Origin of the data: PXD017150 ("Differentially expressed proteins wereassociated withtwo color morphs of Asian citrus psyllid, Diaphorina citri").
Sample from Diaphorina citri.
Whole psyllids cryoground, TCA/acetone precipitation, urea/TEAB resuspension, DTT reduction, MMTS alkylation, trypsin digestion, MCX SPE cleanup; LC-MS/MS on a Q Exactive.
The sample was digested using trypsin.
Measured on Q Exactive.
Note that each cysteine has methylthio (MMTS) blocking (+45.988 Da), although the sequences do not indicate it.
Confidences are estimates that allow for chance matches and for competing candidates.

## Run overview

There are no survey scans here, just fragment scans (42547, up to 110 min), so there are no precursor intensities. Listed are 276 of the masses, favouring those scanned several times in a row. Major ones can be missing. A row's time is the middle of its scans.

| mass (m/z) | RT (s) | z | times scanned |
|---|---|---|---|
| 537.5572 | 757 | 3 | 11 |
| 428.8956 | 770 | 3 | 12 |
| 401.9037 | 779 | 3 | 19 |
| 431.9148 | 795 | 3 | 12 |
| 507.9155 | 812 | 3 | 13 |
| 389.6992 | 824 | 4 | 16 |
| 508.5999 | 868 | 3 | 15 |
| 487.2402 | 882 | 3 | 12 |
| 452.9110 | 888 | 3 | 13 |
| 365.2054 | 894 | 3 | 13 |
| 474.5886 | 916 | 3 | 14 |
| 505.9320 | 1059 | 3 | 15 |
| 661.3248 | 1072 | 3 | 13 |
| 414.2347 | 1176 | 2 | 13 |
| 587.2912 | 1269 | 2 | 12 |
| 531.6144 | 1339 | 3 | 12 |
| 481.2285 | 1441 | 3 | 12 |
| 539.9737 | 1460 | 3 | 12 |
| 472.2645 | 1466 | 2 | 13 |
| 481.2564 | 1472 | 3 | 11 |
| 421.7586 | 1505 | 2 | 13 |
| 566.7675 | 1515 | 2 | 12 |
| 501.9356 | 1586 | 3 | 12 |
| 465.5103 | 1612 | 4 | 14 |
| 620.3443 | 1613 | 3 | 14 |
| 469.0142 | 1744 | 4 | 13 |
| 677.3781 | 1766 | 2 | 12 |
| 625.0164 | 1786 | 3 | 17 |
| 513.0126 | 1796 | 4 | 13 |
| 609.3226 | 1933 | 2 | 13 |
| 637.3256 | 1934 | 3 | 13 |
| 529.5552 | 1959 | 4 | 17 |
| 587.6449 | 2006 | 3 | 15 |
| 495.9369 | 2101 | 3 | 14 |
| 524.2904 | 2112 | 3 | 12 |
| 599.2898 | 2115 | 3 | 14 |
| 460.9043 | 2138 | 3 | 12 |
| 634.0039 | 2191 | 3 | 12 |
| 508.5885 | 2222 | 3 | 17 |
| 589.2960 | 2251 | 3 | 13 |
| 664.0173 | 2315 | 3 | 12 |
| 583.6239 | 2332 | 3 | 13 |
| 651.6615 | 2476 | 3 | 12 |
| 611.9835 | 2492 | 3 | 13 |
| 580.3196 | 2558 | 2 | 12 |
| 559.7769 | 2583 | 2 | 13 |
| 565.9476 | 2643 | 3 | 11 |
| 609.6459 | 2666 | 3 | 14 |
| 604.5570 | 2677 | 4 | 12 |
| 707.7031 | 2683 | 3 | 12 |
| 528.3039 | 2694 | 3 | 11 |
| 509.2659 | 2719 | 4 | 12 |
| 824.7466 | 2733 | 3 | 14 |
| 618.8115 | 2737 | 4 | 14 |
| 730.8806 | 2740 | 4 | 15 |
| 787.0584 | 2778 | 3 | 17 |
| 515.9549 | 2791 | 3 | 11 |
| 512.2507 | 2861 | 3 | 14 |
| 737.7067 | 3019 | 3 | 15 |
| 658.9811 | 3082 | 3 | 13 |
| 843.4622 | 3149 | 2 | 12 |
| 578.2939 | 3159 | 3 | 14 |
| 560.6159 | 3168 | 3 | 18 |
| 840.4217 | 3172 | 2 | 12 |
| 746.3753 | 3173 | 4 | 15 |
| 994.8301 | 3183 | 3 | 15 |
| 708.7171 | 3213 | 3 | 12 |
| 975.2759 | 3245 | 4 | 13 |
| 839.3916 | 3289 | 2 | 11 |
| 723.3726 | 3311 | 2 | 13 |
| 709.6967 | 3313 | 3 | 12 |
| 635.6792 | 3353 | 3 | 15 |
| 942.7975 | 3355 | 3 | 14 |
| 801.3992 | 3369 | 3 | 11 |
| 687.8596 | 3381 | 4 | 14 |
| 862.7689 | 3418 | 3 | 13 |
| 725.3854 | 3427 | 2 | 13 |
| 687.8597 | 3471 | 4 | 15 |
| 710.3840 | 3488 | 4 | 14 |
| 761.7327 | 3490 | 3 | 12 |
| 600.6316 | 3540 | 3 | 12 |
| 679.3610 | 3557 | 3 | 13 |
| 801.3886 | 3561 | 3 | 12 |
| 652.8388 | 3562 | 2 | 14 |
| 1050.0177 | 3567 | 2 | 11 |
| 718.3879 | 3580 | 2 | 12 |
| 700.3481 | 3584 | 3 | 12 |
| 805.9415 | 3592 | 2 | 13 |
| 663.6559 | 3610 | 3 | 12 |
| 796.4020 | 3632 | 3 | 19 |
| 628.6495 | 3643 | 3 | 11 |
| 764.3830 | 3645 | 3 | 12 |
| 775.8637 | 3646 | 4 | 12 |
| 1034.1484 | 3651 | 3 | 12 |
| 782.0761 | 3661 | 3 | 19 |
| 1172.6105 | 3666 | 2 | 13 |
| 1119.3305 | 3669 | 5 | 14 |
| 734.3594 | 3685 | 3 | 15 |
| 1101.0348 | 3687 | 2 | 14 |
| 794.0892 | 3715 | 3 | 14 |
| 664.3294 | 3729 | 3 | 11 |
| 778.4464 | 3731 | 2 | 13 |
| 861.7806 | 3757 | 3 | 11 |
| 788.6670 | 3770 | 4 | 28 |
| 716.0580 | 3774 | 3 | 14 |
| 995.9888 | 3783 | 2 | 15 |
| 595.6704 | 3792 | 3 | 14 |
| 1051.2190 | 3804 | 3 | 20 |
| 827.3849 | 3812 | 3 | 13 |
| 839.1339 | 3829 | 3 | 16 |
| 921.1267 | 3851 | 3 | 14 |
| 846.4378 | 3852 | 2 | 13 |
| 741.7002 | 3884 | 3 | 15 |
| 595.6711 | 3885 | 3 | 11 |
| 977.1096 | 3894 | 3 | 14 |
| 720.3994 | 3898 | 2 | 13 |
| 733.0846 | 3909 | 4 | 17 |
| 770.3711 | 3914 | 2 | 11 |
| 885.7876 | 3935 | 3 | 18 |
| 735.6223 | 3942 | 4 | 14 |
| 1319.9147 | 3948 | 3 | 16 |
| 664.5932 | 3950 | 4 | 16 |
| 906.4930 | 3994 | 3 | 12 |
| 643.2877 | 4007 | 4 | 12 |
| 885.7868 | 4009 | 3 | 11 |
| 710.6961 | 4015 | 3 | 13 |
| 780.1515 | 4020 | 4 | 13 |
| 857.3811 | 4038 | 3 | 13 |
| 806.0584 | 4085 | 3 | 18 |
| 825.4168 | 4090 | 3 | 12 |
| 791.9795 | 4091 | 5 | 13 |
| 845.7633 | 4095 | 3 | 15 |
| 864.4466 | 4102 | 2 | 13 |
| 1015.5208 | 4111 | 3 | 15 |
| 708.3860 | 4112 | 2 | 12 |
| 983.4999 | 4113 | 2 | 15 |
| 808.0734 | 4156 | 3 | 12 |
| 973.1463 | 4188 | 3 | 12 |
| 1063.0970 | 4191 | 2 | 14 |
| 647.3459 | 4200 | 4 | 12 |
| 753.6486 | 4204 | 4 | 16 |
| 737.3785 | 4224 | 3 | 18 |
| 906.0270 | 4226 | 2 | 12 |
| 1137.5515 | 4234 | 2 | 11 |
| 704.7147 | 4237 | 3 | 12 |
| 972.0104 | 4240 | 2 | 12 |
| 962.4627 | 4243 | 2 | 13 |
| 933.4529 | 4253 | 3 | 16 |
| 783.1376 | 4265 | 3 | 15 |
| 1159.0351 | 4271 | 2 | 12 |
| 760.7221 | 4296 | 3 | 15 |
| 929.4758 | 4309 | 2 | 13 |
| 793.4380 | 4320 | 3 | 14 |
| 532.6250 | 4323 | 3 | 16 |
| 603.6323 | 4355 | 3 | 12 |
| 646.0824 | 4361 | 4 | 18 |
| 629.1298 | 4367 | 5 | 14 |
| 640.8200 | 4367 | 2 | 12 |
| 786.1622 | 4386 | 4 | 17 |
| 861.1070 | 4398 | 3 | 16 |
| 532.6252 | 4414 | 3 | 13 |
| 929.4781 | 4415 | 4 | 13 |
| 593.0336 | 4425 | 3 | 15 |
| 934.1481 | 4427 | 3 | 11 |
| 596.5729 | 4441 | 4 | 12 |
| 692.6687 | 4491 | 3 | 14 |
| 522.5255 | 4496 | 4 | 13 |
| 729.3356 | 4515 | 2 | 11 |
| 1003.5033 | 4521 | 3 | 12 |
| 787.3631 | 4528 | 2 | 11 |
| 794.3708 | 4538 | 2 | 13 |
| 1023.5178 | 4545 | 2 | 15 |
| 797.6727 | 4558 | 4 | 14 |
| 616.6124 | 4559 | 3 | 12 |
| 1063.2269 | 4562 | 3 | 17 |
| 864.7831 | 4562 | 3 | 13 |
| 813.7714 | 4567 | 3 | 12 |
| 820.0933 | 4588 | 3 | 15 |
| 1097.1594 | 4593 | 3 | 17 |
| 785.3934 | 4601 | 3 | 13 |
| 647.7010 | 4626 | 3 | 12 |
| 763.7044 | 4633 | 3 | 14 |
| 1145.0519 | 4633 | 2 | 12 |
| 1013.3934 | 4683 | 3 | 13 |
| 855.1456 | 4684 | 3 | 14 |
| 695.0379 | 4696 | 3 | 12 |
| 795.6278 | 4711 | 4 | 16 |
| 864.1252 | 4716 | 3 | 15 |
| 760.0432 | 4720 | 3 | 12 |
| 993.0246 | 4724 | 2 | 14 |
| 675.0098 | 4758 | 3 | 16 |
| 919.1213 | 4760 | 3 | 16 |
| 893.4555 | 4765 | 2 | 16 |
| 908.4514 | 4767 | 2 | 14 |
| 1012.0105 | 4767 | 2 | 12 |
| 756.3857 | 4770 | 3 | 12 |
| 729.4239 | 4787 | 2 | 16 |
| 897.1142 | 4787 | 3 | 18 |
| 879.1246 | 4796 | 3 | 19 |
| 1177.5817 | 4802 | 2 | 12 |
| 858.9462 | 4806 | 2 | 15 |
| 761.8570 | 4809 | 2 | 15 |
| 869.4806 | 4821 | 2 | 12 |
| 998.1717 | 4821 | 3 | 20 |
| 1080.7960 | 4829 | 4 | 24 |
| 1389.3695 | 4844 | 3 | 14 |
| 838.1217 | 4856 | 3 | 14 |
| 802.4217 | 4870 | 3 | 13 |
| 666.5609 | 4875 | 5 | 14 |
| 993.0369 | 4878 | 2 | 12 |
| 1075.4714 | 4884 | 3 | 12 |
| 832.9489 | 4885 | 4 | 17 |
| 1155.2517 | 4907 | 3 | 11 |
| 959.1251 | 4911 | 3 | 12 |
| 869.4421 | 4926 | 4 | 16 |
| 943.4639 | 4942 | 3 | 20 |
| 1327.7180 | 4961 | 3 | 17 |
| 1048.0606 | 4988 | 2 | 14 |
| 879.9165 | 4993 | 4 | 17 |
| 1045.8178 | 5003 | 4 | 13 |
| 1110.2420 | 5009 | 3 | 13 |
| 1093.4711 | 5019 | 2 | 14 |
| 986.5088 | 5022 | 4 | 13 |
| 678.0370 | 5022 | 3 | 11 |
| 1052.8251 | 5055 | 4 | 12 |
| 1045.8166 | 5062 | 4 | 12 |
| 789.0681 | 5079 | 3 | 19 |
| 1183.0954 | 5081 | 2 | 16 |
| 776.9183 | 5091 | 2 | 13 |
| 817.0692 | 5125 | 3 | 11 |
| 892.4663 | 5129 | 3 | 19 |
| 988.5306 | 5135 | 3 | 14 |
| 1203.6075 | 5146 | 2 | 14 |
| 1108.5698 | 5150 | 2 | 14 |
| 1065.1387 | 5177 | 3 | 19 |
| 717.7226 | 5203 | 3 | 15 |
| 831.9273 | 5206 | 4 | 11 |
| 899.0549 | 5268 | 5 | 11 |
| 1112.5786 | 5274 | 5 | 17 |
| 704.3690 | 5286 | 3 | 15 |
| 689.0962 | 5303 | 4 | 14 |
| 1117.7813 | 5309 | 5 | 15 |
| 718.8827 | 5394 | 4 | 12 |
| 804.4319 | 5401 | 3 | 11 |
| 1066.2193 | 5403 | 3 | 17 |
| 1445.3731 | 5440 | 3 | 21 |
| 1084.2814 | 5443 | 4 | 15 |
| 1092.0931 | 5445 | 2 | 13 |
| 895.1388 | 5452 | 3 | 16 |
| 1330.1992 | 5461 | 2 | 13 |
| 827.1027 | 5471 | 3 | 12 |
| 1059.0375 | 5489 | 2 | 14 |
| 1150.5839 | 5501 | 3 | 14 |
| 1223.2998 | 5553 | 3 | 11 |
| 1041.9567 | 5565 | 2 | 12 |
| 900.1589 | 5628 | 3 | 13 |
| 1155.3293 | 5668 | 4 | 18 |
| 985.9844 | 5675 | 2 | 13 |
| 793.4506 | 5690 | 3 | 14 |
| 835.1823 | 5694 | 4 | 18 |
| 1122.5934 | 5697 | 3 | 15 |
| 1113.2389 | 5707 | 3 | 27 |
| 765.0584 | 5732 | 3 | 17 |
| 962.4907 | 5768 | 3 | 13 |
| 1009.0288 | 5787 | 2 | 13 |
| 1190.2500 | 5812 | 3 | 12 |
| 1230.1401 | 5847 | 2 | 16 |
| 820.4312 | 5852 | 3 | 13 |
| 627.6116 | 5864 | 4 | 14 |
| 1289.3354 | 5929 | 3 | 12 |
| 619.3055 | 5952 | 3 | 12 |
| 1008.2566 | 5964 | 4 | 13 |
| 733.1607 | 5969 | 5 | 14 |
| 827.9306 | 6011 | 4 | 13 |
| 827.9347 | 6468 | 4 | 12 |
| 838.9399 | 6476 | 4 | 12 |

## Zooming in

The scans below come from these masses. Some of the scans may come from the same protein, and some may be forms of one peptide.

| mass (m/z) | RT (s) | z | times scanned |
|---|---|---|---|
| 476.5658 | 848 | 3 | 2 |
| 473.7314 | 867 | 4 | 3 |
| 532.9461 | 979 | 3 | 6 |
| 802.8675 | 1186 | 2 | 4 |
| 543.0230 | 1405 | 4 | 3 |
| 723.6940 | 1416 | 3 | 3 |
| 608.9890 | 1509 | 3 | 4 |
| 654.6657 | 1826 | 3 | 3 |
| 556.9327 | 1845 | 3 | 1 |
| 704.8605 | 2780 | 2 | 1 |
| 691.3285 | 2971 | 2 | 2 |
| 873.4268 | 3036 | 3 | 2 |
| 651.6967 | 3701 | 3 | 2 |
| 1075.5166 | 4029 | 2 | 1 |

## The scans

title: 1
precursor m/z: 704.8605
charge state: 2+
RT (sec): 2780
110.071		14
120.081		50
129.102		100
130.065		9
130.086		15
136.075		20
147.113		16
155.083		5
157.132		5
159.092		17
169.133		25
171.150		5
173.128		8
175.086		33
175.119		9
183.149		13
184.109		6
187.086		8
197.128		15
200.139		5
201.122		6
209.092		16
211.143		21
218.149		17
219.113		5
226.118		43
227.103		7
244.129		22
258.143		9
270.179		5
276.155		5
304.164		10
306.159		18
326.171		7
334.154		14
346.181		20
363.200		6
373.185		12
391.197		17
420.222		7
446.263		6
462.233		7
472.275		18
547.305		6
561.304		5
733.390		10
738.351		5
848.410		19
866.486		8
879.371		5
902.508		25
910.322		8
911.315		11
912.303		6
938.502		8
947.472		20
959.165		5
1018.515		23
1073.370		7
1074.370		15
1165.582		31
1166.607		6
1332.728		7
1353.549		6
Peptide matches:
1) DKFAVDWTEVAK	firm
Protein: LOW QUALITY PROTEIN: twitchin-like (LOC103512392, A0A3Q0IZK0)
Peak identities: imm(F) = 120.081, y1-H2O = 129.102, y1-NH3 = 130.086, y1 = 147.113, imm(W) = 159.092, y2-H2O = 200.139, y2-NH3 = 201.122, y2 = 218.149, b2-H2O = 226.118, b2-NH3 = 227.103, b2 = 244.129, a3 = 363.200, b3-H2O = 373.185, b3 = 391.197, y4 = 446.263, b4 = 462.233, y5 = 547.305, b5 = 561.304, y6 = 733.390, y7 = 848.410, y8 = 947.472, y9 = 1018.515, y10 = 1165.582

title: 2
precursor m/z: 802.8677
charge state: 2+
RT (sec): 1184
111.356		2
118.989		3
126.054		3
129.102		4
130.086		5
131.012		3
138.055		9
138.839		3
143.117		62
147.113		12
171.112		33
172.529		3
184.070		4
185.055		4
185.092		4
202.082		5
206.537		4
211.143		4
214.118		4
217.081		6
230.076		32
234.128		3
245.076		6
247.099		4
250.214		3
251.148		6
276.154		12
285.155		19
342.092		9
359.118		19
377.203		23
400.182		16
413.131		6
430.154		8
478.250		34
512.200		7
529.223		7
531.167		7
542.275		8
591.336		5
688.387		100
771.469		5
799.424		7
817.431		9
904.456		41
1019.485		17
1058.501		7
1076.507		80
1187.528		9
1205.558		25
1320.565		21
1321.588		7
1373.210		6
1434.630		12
Peptide matches:
1) AVNDEGDSEPLTTEK	firm
Protein: LOW QUALITY PROTEIN: twitchin-like (LOC103512392, A0A3Q0IZK0)
Peak identities: y1-H2O = 129.102, y1-NH3 = 130.086, a2 = 143.117, y1 = 147.113, b2 = 171.112, internal ND-CO = 202.082, internal PL = 211.143, internal VN = 214.118, internal SE = 217.081, internal ND = 230.076, internal DE = 245.076, y2 = 276.154, b3 = 285.155, internal NDE = 359.118, y3 = 377.203, b4 = 400.182, y4 = 478.250, b5-NH3 = 512.200, b5 = 529.223, y5 = 591.336, y6 = 688.387, y7-H2O = 799.424, y7 = 817.431, y8 = 904.456, y9 = 1019.485, y10-H2O = 1058.501, y10 = 1076.507, y11-H2O = 1187.528, y11 = 1205.558, y12 = 1320.565, y13 = 1434.630

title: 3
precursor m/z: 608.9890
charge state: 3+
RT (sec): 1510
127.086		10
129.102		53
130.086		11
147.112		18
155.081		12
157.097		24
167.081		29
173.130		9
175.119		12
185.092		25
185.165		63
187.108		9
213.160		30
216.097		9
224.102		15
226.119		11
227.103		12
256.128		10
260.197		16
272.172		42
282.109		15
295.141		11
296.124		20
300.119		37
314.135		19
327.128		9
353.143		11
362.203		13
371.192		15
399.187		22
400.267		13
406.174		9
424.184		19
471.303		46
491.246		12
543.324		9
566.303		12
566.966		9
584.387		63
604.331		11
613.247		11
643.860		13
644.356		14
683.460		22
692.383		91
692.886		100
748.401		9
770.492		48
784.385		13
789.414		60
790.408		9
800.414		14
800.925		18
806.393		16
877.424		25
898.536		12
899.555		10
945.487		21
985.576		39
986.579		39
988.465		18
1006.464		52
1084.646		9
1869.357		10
Peptide matches:
1) AGPSEPSDVSQSVIAKPR	firm
Protein: LOW QUALITY PROTEIN: twitchin-like (LOC103512392, A0A3Q0IZK0)
Peak identities: y1 = 175.119, b3 = 226.119, y2 = 272.172, internal PSD-H2O = 282.109, b4-H2O = 295.141, internal PSE-H2O = 296.124, internal PSD = 300.119, internal PSE = 314.135, internal PSDV = 399.187, y3 = 400.267, b5-H2O = 424.184, y4 = 471.303, y16+++ = 566.303, y5 = 584.387, internal PSEPSD = 613.247, y12++ = 643.860, y12++ isotope = 644.356, y6 = 683.460, y13++ = 692.383, y13++ isotope = 692.886, y7 = 770.492, y15++ = 800.414, y9 = 985.576, y9 isotope = 986.579, y10 = 1084.646

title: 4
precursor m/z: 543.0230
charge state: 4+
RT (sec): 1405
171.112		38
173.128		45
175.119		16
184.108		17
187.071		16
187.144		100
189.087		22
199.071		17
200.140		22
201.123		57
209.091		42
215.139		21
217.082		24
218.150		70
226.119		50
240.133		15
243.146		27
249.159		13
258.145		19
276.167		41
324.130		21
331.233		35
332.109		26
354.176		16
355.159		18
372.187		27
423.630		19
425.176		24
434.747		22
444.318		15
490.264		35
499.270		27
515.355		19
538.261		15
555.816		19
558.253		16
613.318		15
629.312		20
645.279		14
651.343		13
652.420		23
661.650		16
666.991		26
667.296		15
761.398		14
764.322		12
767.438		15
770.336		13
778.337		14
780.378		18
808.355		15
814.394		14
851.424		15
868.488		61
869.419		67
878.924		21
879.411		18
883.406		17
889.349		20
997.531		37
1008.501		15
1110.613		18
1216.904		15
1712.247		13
Peptide matches:
1) AVNKEGESEDLETDHAIIAK	firm
Protein: LOW QUALITY PROTEIN: twitchin-like (LOC103512392, A0A3Q0IZK0)
Peak identities: b2 = 171.112, y2-H2O = 200.140, y2-NH3 = 201.123, y2 = 218.150, internal DHA = 324.130, y3 = 331.233, internal SED = 332.109, internal NKE-H2O = 354.176, internal NKE = 372.187, internal TDHA = 425.176, y8++ = 434.747, y4 = 444.318, y9-H2O++ = 490.264, y9++ = 499.270, y5 = 515.355, y10++ = 555.816, y6 = 652.420, y18+++ = 666.991, y7 = 767.438, y15++ = 814.394, y8 = 868.488, y9 = 997.531, y10 = 1110.613

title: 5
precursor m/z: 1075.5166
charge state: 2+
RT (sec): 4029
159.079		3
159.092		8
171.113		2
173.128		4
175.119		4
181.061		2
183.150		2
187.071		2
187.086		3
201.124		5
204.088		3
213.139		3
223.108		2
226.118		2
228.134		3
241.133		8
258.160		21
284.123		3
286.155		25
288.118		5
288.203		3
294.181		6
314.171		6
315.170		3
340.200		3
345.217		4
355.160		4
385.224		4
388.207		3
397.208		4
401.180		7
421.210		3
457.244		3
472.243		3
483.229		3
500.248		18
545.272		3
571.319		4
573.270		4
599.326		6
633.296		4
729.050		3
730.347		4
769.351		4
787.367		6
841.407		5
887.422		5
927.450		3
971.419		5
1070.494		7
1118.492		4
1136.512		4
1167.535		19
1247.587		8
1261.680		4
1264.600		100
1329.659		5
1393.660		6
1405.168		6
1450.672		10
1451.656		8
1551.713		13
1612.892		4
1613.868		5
Peptide matches:
1) WVVDVTGEPPPENSWYFK	firm
Protein: LOW QUALITY PROTEIN: twitchin-like (LOC103512392, A0A3Q0IZK0)
Peak identities: imm(W) = 159.092, internal VT-CO = 173.128, internal GE = 187.071, internal VT = 201.124, a2 = 258.160, internal GEP = 284.123, b2 = 286.155, internal TGE = 288.118, y2 = 294.181, internal VVD = 314.171, b3 = 385.224, internal EPPP = 421.210, y3 = 457.244, b4 = 500.248, b5 = 599.326, y5 = 730.347, y8 = 1070.494, y9 = 1167.535, y10-NH3 = 1247.587, y10 = 1264.600, y12 = 1450.672, y13 = 1551.713

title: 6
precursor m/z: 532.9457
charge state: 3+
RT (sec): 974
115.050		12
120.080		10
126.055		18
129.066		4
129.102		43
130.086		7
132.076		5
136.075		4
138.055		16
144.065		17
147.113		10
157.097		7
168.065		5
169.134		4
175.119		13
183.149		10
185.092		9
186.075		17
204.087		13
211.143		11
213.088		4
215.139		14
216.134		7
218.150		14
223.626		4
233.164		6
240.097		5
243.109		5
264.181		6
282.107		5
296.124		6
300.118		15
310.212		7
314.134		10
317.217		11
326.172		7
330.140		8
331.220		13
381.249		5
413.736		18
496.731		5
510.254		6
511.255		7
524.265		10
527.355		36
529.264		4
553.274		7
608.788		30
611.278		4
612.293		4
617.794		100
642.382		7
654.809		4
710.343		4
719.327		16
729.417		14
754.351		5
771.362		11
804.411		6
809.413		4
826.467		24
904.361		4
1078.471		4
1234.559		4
Peptide matches:
1) GGQSKPSEPSDPIVAK	firm
Protein: LOW QUALITY PROTEIN: twitchin-like (LOC103512392, A0A3Q0IZK0)
Peak identities: b2 = 115.050, y1-H2O = 129.102, y1-NH3 = 130.086, y1 = 147.113, y2 = 218.150, b3 = 243.109, y5++ = 264.181, internal PSD-H2O = 282.107, internal PSE-H2O = 296.124, internal PSD = 300.118, internal PIV = 310.212, internal PSE = 314.134, y3 = 317.217, internal DPI = 326.172, b4 = 330.140, internal PIVA = 381.249, y8++ = 413.736, internal PSDPI = 510.254, y5 = 527.355, y6 = 642.382, y7 = 729.417, b8 = 771.362, y8 = 826.467

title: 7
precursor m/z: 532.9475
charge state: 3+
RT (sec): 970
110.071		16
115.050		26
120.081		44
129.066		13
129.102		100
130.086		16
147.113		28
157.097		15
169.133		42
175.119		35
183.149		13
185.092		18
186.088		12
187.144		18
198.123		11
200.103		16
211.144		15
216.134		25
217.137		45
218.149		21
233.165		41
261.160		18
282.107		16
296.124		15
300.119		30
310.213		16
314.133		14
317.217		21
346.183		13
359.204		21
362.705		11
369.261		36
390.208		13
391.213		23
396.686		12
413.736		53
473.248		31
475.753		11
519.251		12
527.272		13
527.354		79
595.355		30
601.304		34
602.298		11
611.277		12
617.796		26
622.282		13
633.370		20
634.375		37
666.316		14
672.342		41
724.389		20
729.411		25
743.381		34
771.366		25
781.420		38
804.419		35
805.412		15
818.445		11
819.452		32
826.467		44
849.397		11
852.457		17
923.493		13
Same precursor as scan 6 and at about the same time. Recurring here: that scan's b8, y1, y2, y3, y5, y7, y8 and y8++.
Peptide matches:
1) GGQSKPSEPSDPIVAK	good
Protein: LOW QUALITY PROTEIN: twitchin-like (LOC103512392, A0A3Q0IZK0)
Peak identities: b2 = 115.050, y1-H2O = 129.102, y1-NH3 = 130.086, y1 = 147.113, y2 = 218.149, internal PSD-H2O = 282.107, internal PSE-H2O = 296.124, internal PSD = 300.119, internal PIV = 310.213, internal PSE = 314.133, y3 = 317.217, y8++ = 413.736, prec-NH3+++ = 527.272, y5 = 527.354, y7 = 729.411, b8 = 771.366, y8 = 826.467

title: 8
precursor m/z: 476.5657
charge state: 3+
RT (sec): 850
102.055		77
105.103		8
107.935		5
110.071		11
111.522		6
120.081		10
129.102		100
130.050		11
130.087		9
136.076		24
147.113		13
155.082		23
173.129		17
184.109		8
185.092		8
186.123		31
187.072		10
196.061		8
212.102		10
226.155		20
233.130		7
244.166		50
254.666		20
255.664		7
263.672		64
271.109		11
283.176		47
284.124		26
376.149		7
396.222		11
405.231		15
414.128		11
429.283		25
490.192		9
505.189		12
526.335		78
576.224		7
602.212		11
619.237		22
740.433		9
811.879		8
Peptide matches:
1) NPYDEPGEPGKPK	firm
Protein: LOW QUALITY PROTEIN: twitchin-like (LOC103512392, A0A3Q0IZK0)
Peak identities: imm(E) = 102.055, y1-H2O = 129.102, y1-NH3 = 130.087, imm(Y) = 136.076, y1 = 147.113, internal PG = 155.082, a2 = 184.109, internal GK = 186.123, internal GE = 187.072, b2 = 212.102, y2-H2O = 226.155, y2 = 244.166, y5++ = 263.672, internal PGK = 283.176, internal EPG = 284.124, internal PYD = 376.149, y8-H2O++ = 396.222, y8++ = 405.231, y4 = 429.283, b4 = 490.192, y5 = 526.335, b5-NH3 = 602.212, b5 = 619.237

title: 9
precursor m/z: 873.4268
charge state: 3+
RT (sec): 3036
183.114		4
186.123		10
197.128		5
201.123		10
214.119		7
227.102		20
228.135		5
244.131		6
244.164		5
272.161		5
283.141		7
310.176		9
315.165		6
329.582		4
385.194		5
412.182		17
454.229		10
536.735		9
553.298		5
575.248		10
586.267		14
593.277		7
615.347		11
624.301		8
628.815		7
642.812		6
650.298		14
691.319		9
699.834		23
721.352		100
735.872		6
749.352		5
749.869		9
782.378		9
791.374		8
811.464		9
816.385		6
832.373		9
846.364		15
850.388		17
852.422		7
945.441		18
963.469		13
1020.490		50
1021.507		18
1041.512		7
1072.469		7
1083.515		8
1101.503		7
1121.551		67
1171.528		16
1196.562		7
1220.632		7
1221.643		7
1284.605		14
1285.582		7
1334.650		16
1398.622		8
Peptide matches:
1) VPGDKFGDEPEINVTGLEPGQEYK	firm
Protein: LOW QUALITY PROTEIN: twitchin-like (LOC103512392, A0A3Q0IZK0)
Peak identities: internal VT-H2O = 183.114, internal NV-CO = 186.123, b2 = 197.128, internal VT = 201.123, internal NV = 214.119, internal EP = 227.102, internal IN = 228.135, internal DK = 244.131, internal TGL = 272.161, internal PGQ = 283.141, y2 = 310.176, internal NVT = 315.165, internal EPGQ = 412.182, internal PEIN = 454.229, internal PEINV = 553.298, internal PGQEY = 575.248, b11++ = 586.267, y5 = 624.301, b12++ = 642.812, b13-NH3++ = 691.319, b13++ = 699.834, y6 = 721.352, b14++ = 749.352, b15-NH3++ = 791.374, b8 = 816.385, y7-H2O = 832.373, y7 = 850.388, b9 = 945.441, y8 = 963.469, y9 = 1020.490, y10 = 1121.551, b11 = 1171.528, y11 = 1220.632, y11 isotope = 1221.643, b12 = 1284.605, y12 = 1334.650

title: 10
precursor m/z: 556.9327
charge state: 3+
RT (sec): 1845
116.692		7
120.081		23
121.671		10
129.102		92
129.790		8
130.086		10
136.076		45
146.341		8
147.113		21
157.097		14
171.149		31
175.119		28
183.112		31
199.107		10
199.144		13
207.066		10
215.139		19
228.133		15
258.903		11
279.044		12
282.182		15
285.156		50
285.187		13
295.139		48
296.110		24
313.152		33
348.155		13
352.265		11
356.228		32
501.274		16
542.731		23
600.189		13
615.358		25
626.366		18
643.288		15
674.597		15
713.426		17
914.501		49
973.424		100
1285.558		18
Peptide matches:
1) AGVGVPSQPTDNHLCK	good
Protein: LOW QUALITY PROTEIN: twitchin-like (LOC103512392, A0A3Q0IZK0)
Peak identities: y1-H2O = 129.102, y1-NH3 = 130.086, y1 = 147.113, b3 = 228.133, b4 = 285.156, internal PSQ-H2O = 295.139, y2 = 296.110, internal PSQ = 313.152, y9-NH3++ = 542.731, y11++ = 643.288, y8 = 973.424, y11 = 1285.558

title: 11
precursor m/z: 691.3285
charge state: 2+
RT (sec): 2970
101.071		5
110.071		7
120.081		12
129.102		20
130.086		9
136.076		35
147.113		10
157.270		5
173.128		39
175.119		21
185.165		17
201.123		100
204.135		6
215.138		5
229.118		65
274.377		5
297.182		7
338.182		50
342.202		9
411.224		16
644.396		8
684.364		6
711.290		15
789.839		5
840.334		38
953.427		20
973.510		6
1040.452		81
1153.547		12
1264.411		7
Peptide matches:
1) DLISIEEEDYR	firm
Protein: LOW QUALITY PROTEIN: twitchin-like (LOC103512392, A0A3Q0IZK0)
Peak identities: imm(Y) = 136.076, y1 = 175.119, a2 = 201.123, b2 = 229.118, y2 = 338.182, b3 = 342.202, b4-H2O = 411.224, y5 = 711.290, y6 = 840.334, y7 = 953.427, y8 = 1040.452

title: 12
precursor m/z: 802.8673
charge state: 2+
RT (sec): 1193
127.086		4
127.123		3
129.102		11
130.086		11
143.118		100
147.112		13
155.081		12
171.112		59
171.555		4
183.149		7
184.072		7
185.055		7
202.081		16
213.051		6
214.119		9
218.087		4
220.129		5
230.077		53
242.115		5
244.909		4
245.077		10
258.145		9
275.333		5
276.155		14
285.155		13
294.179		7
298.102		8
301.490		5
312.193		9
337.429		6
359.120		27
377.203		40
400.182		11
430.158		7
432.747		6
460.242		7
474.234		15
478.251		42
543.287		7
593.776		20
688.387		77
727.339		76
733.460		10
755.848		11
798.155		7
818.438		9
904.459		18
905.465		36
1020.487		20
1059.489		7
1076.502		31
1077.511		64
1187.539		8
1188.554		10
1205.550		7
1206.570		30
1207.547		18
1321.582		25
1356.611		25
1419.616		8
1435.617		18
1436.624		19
The same precursor as scan 2 and at about the same time. Recurring here: scan 2's y1, y2, y3, y4, y6, y8, y10 and y11.
Peptide matches:
1) AVNDEGDSEPLTTEK	firm
Protein: LOW QUALITY PROTEIN: twitchin-like (LOC103512392, A0A3Q0IZK0)
Peak identities: y1-H2O = 129.102, y1-NH3 = 130.086, a2 = 143.118, y1 = 147.112, b2 = 171.112, internal ND-CO = 202.081, internal VN = 214.119, internal ND = 230.077, internal DE = 245.077, y2-H2O = 258.145, y2 = 276.155, b3 = 285.155, internal PLT-H2O = 294.179, internal PLT = 312.193, internal NDE = 359.120, y3 = 377.203, b4 = 400.182, y4-H2O = 460.242, y4 = 478.251, y6 = 688.387, y8 = 904.459, y10-NH3 = 1059.489, y10 = 1076.502, y11-H2O = 1187.539, y11 = 1205.550

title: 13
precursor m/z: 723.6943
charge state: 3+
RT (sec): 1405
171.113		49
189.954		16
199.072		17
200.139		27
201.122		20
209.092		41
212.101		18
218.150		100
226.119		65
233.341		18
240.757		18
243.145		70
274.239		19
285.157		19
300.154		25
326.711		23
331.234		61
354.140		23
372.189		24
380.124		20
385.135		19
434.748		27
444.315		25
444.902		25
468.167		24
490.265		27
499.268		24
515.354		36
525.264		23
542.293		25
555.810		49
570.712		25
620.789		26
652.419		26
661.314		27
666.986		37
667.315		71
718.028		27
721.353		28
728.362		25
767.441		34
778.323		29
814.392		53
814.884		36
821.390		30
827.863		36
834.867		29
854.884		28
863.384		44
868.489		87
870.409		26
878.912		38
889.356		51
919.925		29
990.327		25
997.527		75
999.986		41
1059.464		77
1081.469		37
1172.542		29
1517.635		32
The same neutral mass as scan 4, at another charge and at about the same time. Recurring here: that scan's y6, y7, y8, y8++, y9, y9++, y10++ and y15++.
Peptide matches:
1) AVNKEGESEDLETDHAIIAK	firm
Protein: LOW QUALITY PROTEIN: twitchin-like (LOC103512392, A0A3Q0IZK0)
Peak identities: b2 = 171.113, y2-H2O = 200.139, y2-NH3 = 201.122, y2 = 218.150, internal NK = 243.145, b3 = 285.157, y6++ = 326.711, y3 = 331.234, internal TDH = 354.140, internal NKE = 372.189, y8++ = 434.748, y4 = 444.315, y9-H2O++ = 490.265, y9++ = 499.268, y5 = 515.354, b5-NH3 = 525.264, b5 = 542.293, y10++ = 555.810, y6 = 652.419, y13++ = 721.353, b7 = 728.362, y7 = 767.441, y15++ = 814.392, b15++ = 827.863, b16++ = 863.384, y8 = 868.489, y16-NH3++ = 870.409, y16++ = 878.912, b17++ = 919.925, y9 = 997.527, y18++ = 999.986, b10 = 1059.464, b11 = 1172.542

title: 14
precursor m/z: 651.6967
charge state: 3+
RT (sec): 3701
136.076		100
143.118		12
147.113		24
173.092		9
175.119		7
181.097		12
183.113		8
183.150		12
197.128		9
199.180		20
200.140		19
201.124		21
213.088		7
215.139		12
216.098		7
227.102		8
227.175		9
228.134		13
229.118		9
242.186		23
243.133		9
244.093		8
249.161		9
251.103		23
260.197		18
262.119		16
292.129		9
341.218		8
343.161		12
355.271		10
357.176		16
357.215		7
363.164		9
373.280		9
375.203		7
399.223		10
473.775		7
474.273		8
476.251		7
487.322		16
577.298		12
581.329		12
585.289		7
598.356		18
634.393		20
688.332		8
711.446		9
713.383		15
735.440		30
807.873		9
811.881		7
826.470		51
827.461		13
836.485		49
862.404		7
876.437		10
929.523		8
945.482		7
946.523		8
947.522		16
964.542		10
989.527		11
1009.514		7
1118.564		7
Peptide matches:
1) IKIENIDYQTTFNLIK	firm
Protein: LOW QUALITY PROTEIN: twitchin-like (LOC103512392, A0A3Q0IZK0)
Peak identities: imm(Y) = 136.076, y1 = 147.113, internal LI-CO = 199.180, internal NI-CO = 200.140, internal ID-CO = 201.124, internal IE-CO = 215.139, internal EN-CO = 216.098, internal LI = 227.175, internal NI = 228.134, internal ID = 229.118, b2 = 242.186, internal IE = 243.133, internal EN = 244.093, y2 = 260.197, internal FN = 262.119, internal YQ = 292.129, internal NLI = 341.218, internal NID = 343.161, b3 = 355.271, internal IEN = 357.176, internal TFN = 363.164, y3 = 373.280, internal FNL = 375.203, y8-H2O++ = 473.775, y8-H2O++ isotope = 474.273, internal TFNL = 476.251, y4 = 487.322, b5-NH3 = 581.329, b5 = 598.356, y5 = 634.393, b6 = 711.446, y6 = 735.440, b7 = 826.470, y7 = 836.485, y8-H2O = 946.523, y8-NH3 = 947.522, y8 = 964.542, b8 = 989.527

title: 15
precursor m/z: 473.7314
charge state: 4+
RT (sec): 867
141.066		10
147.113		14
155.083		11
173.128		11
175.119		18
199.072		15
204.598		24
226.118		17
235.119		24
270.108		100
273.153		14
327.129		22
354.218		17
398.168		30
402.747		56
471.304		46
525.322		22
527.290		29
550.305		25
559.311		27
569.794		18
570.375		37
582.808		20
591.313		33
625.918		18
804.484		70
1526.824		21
Peptide matches:
1) AGPGDPSEETM(ox)PHVAKPR	good
Protein: LOW QUALITY PROTEIN: twitchin-like (LOC103512392, A0A3Q0IZK0)
Peak identities: internal GP = 155.083, y1 = 175.119, b3 = 226.118, internal PH = 235.119, internal PGD = 270.108, internal GPGD = 327.129, y6++ = 354.218, b5 = 398.168, y7++ = 402.747, y4 = 471.304, y10-CH4SO++ = 559.311, y5 = 570.375, y10++ = 591.313, y7 = 804.484

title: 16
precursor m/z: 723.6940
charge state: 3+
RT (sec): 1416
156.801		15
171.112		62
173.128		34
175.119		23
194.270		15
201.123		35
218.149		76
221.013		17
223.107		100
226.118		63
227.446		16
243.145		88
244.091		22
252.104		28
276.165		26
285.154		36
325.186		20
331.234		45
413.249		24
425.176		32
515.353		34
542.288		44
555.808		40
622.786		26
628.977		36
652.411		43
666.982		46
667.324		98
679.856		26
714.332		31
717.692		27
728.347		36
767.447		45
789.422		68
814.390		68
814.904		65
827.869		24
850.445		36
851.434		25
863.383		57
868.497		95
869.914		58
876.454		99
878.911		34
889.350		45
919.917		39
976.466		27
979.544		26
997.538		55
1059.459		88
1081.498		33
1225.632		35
Same precursor as scan 13 and at about the same time. Recurring here: scan 13's y5, y6, y7, y8, y9, y10++, y15++ and y16++.
Peptide matches:
1) AVNKEGESEDLETDHAIIAK	firm
Protein: LOW QUALITY PROTEIN: twitchin-like (LOC103512392, A0A3Q0IZK0)
Peak identities: b2 = 171.112, y2-NH3 = 201.123, y2 = 218.149, internal NK = 243.145, b3 = 285.154, y3 = 331.234, b4 = 413.249, internal TDHA = 425.176, y5 = 515.353, b5 = 542.288, y10++ = 555.808, y17+++ = 628.977, y6 = 652.411, prec-H2O+++ = 717.692, b7 = 728.347, y7 = 767.447, y15++ = 814.390, b15++ = 827.869, b16++ = 863.383, y8 = 868.497, y16-H2O++ = 869.914, y16++ = 878.911, b17++ = 919.917, b18++ = 976.466, y9 = 997.538, b10 = 1059.459, y11 = 1225.632

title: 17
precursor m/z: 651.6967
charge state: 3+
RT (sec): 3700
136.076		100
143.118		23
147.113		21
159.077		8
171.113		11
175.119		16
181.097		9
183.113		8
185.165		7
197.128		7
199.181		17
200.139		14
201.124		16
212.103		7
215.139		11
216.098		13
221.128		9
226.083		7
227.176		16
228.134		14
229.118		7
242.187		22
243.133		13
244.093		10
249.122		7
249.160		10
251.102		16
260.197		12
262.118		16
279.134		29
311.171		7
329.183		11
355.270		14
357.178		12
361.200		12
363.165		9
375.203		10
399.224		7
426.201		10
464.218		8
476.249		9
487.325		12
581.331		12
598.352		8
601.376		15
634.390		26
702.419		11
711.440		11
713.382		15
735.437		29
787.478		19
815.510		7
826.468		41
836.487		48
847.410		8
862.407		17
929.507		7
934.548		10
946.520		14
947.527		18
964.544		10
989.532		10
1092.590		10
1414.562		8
The same precursor as scan 14 and at about the same time. Recurring here: that scan's b8, y1, y2, y4, y5, y6, y7 and y8.
Peptide matches:
1) IKIENIDYQTTFNLIK	firm
Protein: LOW QUALITY PROTEIN: twitchin-like (LOC103512392, A0A3Q0IZK0)
Peak identities: imm(Y) = 136.076, y1 = 147.113, internal LI-CO = 199.181, internal NI-CO = 200.139, internal ID-CO = 201.124, internal IE-CO = 215.139, internal EN-CO = 216.098, internal TF-CO = 221.128, internal EN-H2O = 226.083, internal LI = 227.176, internal NI = 228.134, internal ID = 229.118, b2 = 242.187, internal IE = 243.133, internal EN = 244.093, internal TF = 249.122, y2 = 260.197, internal FN = 262.118, b3 = 355.270, internal IEN = 357.178, internal TFN = 363.165, internal FNL = 375.203, internal TFNL = 476.249, y4 = 487.325, b5-NH3 = 581.331, b5 = 598.352, y5 = 634.390, b6 = 711.440, y6 = 735.437, b7 = 826.468, y7 = 836.487, y8-NH3 = 947.527, y8 = 964.544, b8 = 989.532
Another precursor seems to contribute: AVTGASDQLKSELENEFSVALNRK (4+, m/z 652.34): b2 = 171.113, b4 = 329.183, y5 = 601.376, y7 = 787.478, y8 = 934.548

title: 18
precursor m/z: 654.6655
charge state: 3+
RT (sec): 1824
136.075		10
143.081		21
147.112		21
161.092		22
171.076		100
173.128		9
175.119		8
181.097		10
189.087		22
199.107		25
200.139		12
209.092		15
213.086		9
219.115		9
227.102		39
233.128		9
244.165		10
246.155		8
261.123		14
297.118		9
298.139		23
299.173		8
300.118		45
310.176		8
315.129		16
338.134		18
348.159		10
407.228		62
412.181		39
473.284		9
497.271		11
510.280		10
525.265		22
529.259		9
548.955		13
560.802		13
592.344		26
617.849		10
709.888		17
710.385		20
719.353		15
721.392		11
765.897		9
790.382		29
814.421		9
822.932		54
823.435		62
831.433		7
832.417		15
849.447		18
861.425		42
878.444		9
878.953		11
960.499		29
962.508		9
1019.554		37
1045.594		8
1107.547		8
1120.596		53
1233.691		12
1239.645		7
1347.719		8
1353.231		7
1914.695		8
Peptide matches:
1) STEPEANITGLQEGKPYK	firm
Protein: LOW QUALITY PROTEIN: twitchin-like (LOC103512392, A0A3Q0IZK0)
Peak identities: imm(Y) = 136.075, y1 = 147.112, a2 = 161.092, b2-H2O = 171.076, b2 = 189.087, internal EP-CO = 199.107, internal EP-H2O = 209.092, internal EP = 227.102, internal PY-CO = 233.128, internal PY = 261.123, internal EAN-H2O = 297.118, internal PEA = 298.139, internal ANI = 299.173, b3-H2O = 300.118, y2 = 310.176, internal EAN = 315.129, y3 = 407.228, internal PEAN = 412.181, y9++ = 510.280, internal PEANI = 525.265, y15+++ = 548.955, y10++ = 560.802, y5 = 592.344, y13++ = 709.888, y13++ isotope = 710.385, y6 = 721.392, y14-NH3++ = 765.897, y15-NH3++ = 814.421, y15++ = 822.932, y15++ isotope = 823.435, y7-H2O = 831.433, y7-NH3 = 832.417, y7 = 849.447, y16-H2O++ = 878.444, y16-NH3++ = 878.953, y9 = 1019.554, y10 = 1120.596, y11 = 1233.691, y12 = 1347.719

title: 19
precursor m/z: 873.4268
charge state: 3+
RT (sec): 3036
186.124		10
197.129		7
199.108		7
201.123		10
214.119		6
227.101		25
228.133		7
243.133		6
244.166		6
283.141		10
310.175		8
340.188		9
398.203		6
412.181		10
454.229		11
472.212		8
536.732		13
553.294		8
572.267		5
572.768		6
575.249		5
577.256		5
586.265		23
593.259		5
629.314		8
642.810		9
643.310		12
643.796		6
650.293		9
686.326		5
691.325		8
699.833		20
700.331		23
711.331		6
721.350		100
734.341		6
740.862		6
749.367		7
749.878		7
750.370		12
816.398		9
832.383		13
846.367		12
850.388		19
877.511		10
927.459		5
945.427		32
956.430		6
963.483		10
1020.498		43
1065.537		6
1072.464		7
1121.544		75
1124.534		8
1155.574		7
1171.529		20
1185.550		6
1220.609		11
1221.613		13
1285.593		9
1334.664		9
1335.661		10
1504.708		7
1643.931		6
The same precursor as scan 9 and at about the same time. Recurring here: that scan's y2, y6, y7, y8, y9, y10, y11 and y12.
Peptide matches:
1) VPGDKFGDEPEINVTGLEPGQEYK	firm
Protein: LOW QUALITY PROTEIN: twitchin-like (LOC103512392, A0A3Q0IZK0)
Peak identities: internal NV-CO = 186.124, b2 = 197.129, internal EP-CO = 199.108, internal VT = 201.123, internal NV = 214.119, internal EP = 227.101, internal IN = 228.133, internal EI = 243.133, internal PGQ = 283.141, y2 = 310.175, internal PEI = 340.188, internal PGDK = 398.203, internal EPGQ = 412.181, internal PEIN = 454.229, internal PEINV = 553.294, internal PGQEY = 575.249, b11-H2O++ = 577.256, b11++ = 586.265, b12++ = 642.810, b12++ isotope = 643.310, b13-NH3++ = 691.325, b13++ = 699.833, b13++ isotope = 700.331, y6 = 721.350, b14-NH3++ = 740.862, b14++ = 749.367, b8 = 816.398, y7-H2O = 832.383, y7 = 850.388, b9 = 945.427, y8 = 963.483, y9 = 1020.498, y10 = 1121.544, b11 = 1171.529, y11 = 1220.609, y11 isotope = 1221.613, y12 = 1334.664, y12 isotope = 1335.661

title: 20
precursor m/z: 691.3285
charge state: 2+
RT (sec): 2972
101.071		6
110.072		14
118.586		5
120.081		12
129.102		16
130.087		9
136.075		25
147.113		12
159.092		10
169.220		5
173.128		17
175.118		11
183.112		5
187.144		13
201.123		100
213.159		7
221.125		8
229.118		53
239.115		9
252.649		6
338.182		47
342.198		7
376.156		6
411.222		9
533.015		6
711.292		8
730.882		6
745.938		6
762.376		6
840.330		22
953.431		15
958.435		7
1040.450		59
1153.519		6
The same precursor as scan 11 and at about the same time. The peaks in common include that scan's b2, b3, y1, y2, y5, y6, y7 and y8.
Peptide matches:
1) DLISIEEEDYR	firm
Protein: LOW QUALITY PROTEIN: twitchin-like (LOC103512392, A0A3Q0IZK0)
Peak identities: imm(Y) = 136.075, y1 = 175.118, a2 = 201.123, b2 = 229.118, y2 = 338.182, b3 = 342.198, b4-H2O = 411.222, y5 = 711.292, y6 = 840.330, y7 = 953.431, y8 = 1040.450, y9 = 1153.519

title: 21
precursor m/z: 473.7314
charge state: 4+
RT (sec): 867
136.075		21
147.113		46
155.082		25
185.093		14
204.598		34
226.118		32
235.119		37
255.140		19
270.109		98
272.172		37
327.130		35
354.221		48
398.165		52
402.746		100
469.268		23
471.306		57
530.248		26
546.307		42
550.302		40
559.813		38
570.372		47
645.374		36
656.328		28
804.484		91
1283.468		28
The same precursor as scan 15 and at about the same time. Recurring here: scan 15's b3, b5, y4, y5, y6++, y7 and y7++.
Peptide matches:
1) AGPGDPSEETM(ox)PHVAKPR	good
Protein: LOW QUALITY PROTEIN: twitchin-like (LOC103512392, A0A3Q0IZK0)
Peak identities: internal GP = 155.082, internal PS = 185.093, b3 = 226.118, internal PH = 235.119, internal PGD = 270.109, y2 = 272.172, internal GPGD = 327.130, y6++ = 354.221, b5 = 398.165, y7++ = 402.746, y4 = 471.306, y5 = 570.372, y7 = 804.484

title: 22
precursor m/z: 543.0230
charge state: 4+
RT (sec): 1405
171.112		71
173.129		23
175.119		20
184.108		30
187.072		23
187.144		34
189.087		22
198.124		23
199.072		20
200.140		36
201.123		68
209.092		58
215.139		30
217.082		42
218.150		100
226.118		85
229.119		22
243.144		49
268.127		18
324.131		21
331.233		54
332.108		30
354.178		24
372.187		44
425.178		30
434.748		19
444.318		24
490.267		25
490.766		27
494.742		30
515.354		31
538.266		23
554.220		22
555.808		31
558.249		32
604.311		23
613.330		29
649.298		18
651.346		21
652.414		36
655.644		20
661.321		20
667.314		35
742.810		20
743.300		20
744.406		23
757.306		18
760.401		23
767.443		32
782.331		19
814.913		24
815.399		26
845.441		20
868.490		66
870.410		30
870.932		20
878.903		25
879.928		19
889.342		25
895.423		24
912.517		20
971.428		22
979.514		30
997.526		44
Same precursor as scan 4 and at about the same time. The peaks in common include that scan's y4, y5, y6, y7, y8, y8++, y9 and y10++.
Peptide matches:
1) AVNKEGESEDLETDHAIIAK	firm
Protein: LOW QUALITY PROTEIN: twitchin-like (LOC103512392, A0A3Q0IZK0)
Peak identities: b2 = 171.112, internal EG = 187.072, internal ES-CO = 189.087, b4-H2O++ = 198.124, internal ES-H2O = 199.072, y2-H2O = 200.140, y2-NH3 = 201.123, internal ES = 217.082, y2 = 218.150, internal DL = 229.119, internal NK = 243.144, b3-NH3 = 268.127, internal DHA = 324.131, y3 = 331.233, internal SED = 332.108, internal NKE-H2O = 354.178, internal NKE = 372.187, internal TDHA = 425.178, y8++ = 434.748, y4 = 444.318, y9-H2O++ = 490.267, y9-H2O++ isotope = 490.766, y5 = 515.354, y10++ = 555.808, y11-H2O++ = 604.311, y11++ = 613.330, y6 = 652.414, y7 = 767.443, b8 = 815.399, y8 = 868.490, y16-NH3++ = 870.410, y16++ = 878.903, y9-H2O = 979.514, y9 = 997.526

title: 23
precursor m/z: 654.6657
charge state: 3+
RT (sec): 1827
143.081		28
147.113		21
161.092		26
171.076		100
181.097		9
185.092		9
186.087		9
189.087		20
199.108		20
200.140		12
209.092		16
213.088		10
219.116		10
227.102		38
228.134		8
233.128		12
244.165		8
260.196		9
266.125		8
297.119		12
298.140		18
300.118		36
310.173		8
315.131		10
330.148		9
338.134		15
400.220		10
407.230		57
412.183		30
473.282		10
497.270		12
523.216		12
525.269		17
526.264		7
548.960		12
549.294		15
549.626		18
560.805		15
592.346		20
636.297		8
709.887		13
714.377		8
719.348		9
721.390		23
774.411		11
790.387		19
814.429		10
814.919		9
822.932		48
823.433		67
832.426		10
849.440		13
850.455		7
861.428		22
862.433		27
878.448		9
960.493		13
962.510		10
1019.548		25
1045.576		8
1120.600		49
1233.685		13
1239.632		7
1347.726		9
The same precursor as scan 18 and at about the same time. Recurring here: scan 18's y9, y10, y10++, y11, y12, y13++, y15++ and y15+++.
Peptide matches:
1) STEPEANITGLQEGKPYK	firm
Protein: LOW QUALITY PROTEIN: twitchin-like (LOC103512392, A0A3Q0IZK0)
Peak identities: y1 = 147.113, a2 = 161.092, b2-H2O = 171.076, internal AN = 186.087, b2 = 189.087, internal EP-CO = 199.108, internal NI-CO = 200.140, internal EP-H2O = 209.092, internal EP = 227.102, internal NI = 228.134, internal EAN-H2O = 297.119, internal PEA = 298.140, b3-H2O = 300.118, y2 = 310.173, internal EAN = 315.131, internal ANIT = 400.220, y3 = 407.230, internal PEAN = 412.183, internal PEANI = 525.269, y15+++ = 548.960, y15+++ isotope = 549.294, y15+++ 2nd isotope = 549.626, y10++ = 560.805, y5 = 592.346, y13++ = 709.887, y6 = 721.390, y14++ = 774.411, y15-NH3++ = 814.429, y15++ = 822.932, y15++ isotope = 823.433, y7-NH3 = 832.426, y7 = 849.440, y16-H2O++ = 878.448, y9 = 1019.548, y10 = 1120.600, y11 = 1233.685, y12 = 1347.726

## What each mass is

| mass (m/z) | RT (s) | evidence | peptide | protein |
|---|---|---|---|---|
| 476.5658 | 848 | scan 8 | NPYDEPGEPGKPK | LOW QUALITY PROTEIN: twitchin-like (A0A3Q0IZK0) |
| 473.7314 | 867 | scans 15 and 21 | AGPGDPSEETM(ox)PHVAKPR | LOW QUALITY PROTEIN: twitchin-like (A0A3Q0IZK0) |
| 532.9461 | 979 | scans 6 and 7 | GGQSKPSEPSDPIVAK | LOW QUALITY PROTEIN: twitchin-like (A0A3Q0IZK0) |
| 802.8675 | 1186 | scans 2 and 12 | AVNDEGDSEPLTTEK | LOW QUALITY PROTEIN: twitchin-like (A0A3Q0IZK0) |
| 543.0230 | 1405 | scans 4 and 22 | AVNKEGESEDLETDHAIIAK | LOW QUALITY PROTEIN: twitchin-like (A0A3Q0IZK0) |
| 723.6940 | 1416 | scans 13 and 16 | AVNKEGESEDLETDHAIIAK | LOW QUALITY PROTEIN: twitchin-like (A0A3Q0IZK0) |
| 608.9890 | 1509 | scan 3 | AGPSEPSDVSQSVIAKPR | LOW QUALITY PROTEIN: twitchin-like (A0A3Q0IZK0) |
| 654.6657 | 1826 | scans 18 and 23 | STEPEANITGLQEGKPYK | LOW QUALITY PROTEIN: twitchin-like (A0A3Q0IZK0) |
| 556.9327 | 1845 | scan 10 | AGVGVPSQPTDNHLCK | LOW QUALITY PROTEIN: twitchin-like (A0A3Q0IZK0) |
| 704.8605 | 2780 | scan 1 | DKFAVDWTEVAK | LOW QUALITY PROTEIN: twitchin-like (A0A3Q0IZK0) |
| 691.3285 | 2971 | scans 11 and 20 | DLISIEEEDYR | LOW QUALITY PROTEIN: twitchin-like (A0A3Q0IZK0) |
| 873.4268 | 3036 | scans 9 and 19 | VPGDKFGDEPEINVTGLEPGQEYK | LOW QUALITY PROTEIN: twitchin-like (A0A3Q0IZK0) |
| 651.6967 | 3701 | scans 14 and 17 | IKIENIDYQTTFNLIK | LOW QUALITY PROTEIN: twitchin-like (A0A3Q0IZK0) |
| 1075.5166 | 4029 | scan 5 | WVVDVTGEPPPENSWYFK | LOW QUALITY PROTEIN: twitchin-like (A0A3Q0IZK0) |

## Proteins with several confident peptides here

- Scans 1, 2, 3, 4, 5, 6, 7, 8, 9, 10, 11, 12, 13, 14, 15, 16, 17, 18, 19, 20, 21, 22 and 23: 13 peptides of LOW QUALITY PROTEIN: twitchin-like (LOC103512392, A0A3Q0IZK0). These scans cover residues 2212-2224, 2257-2268, 2297-2312, 2338-2355, 2365-2380, 2465-2488, 2493-2507, 2714-2729, 2780-2790, 2901-2918, 3069-3086, 3091-3110 and 3196-3213 of its 6281 residues.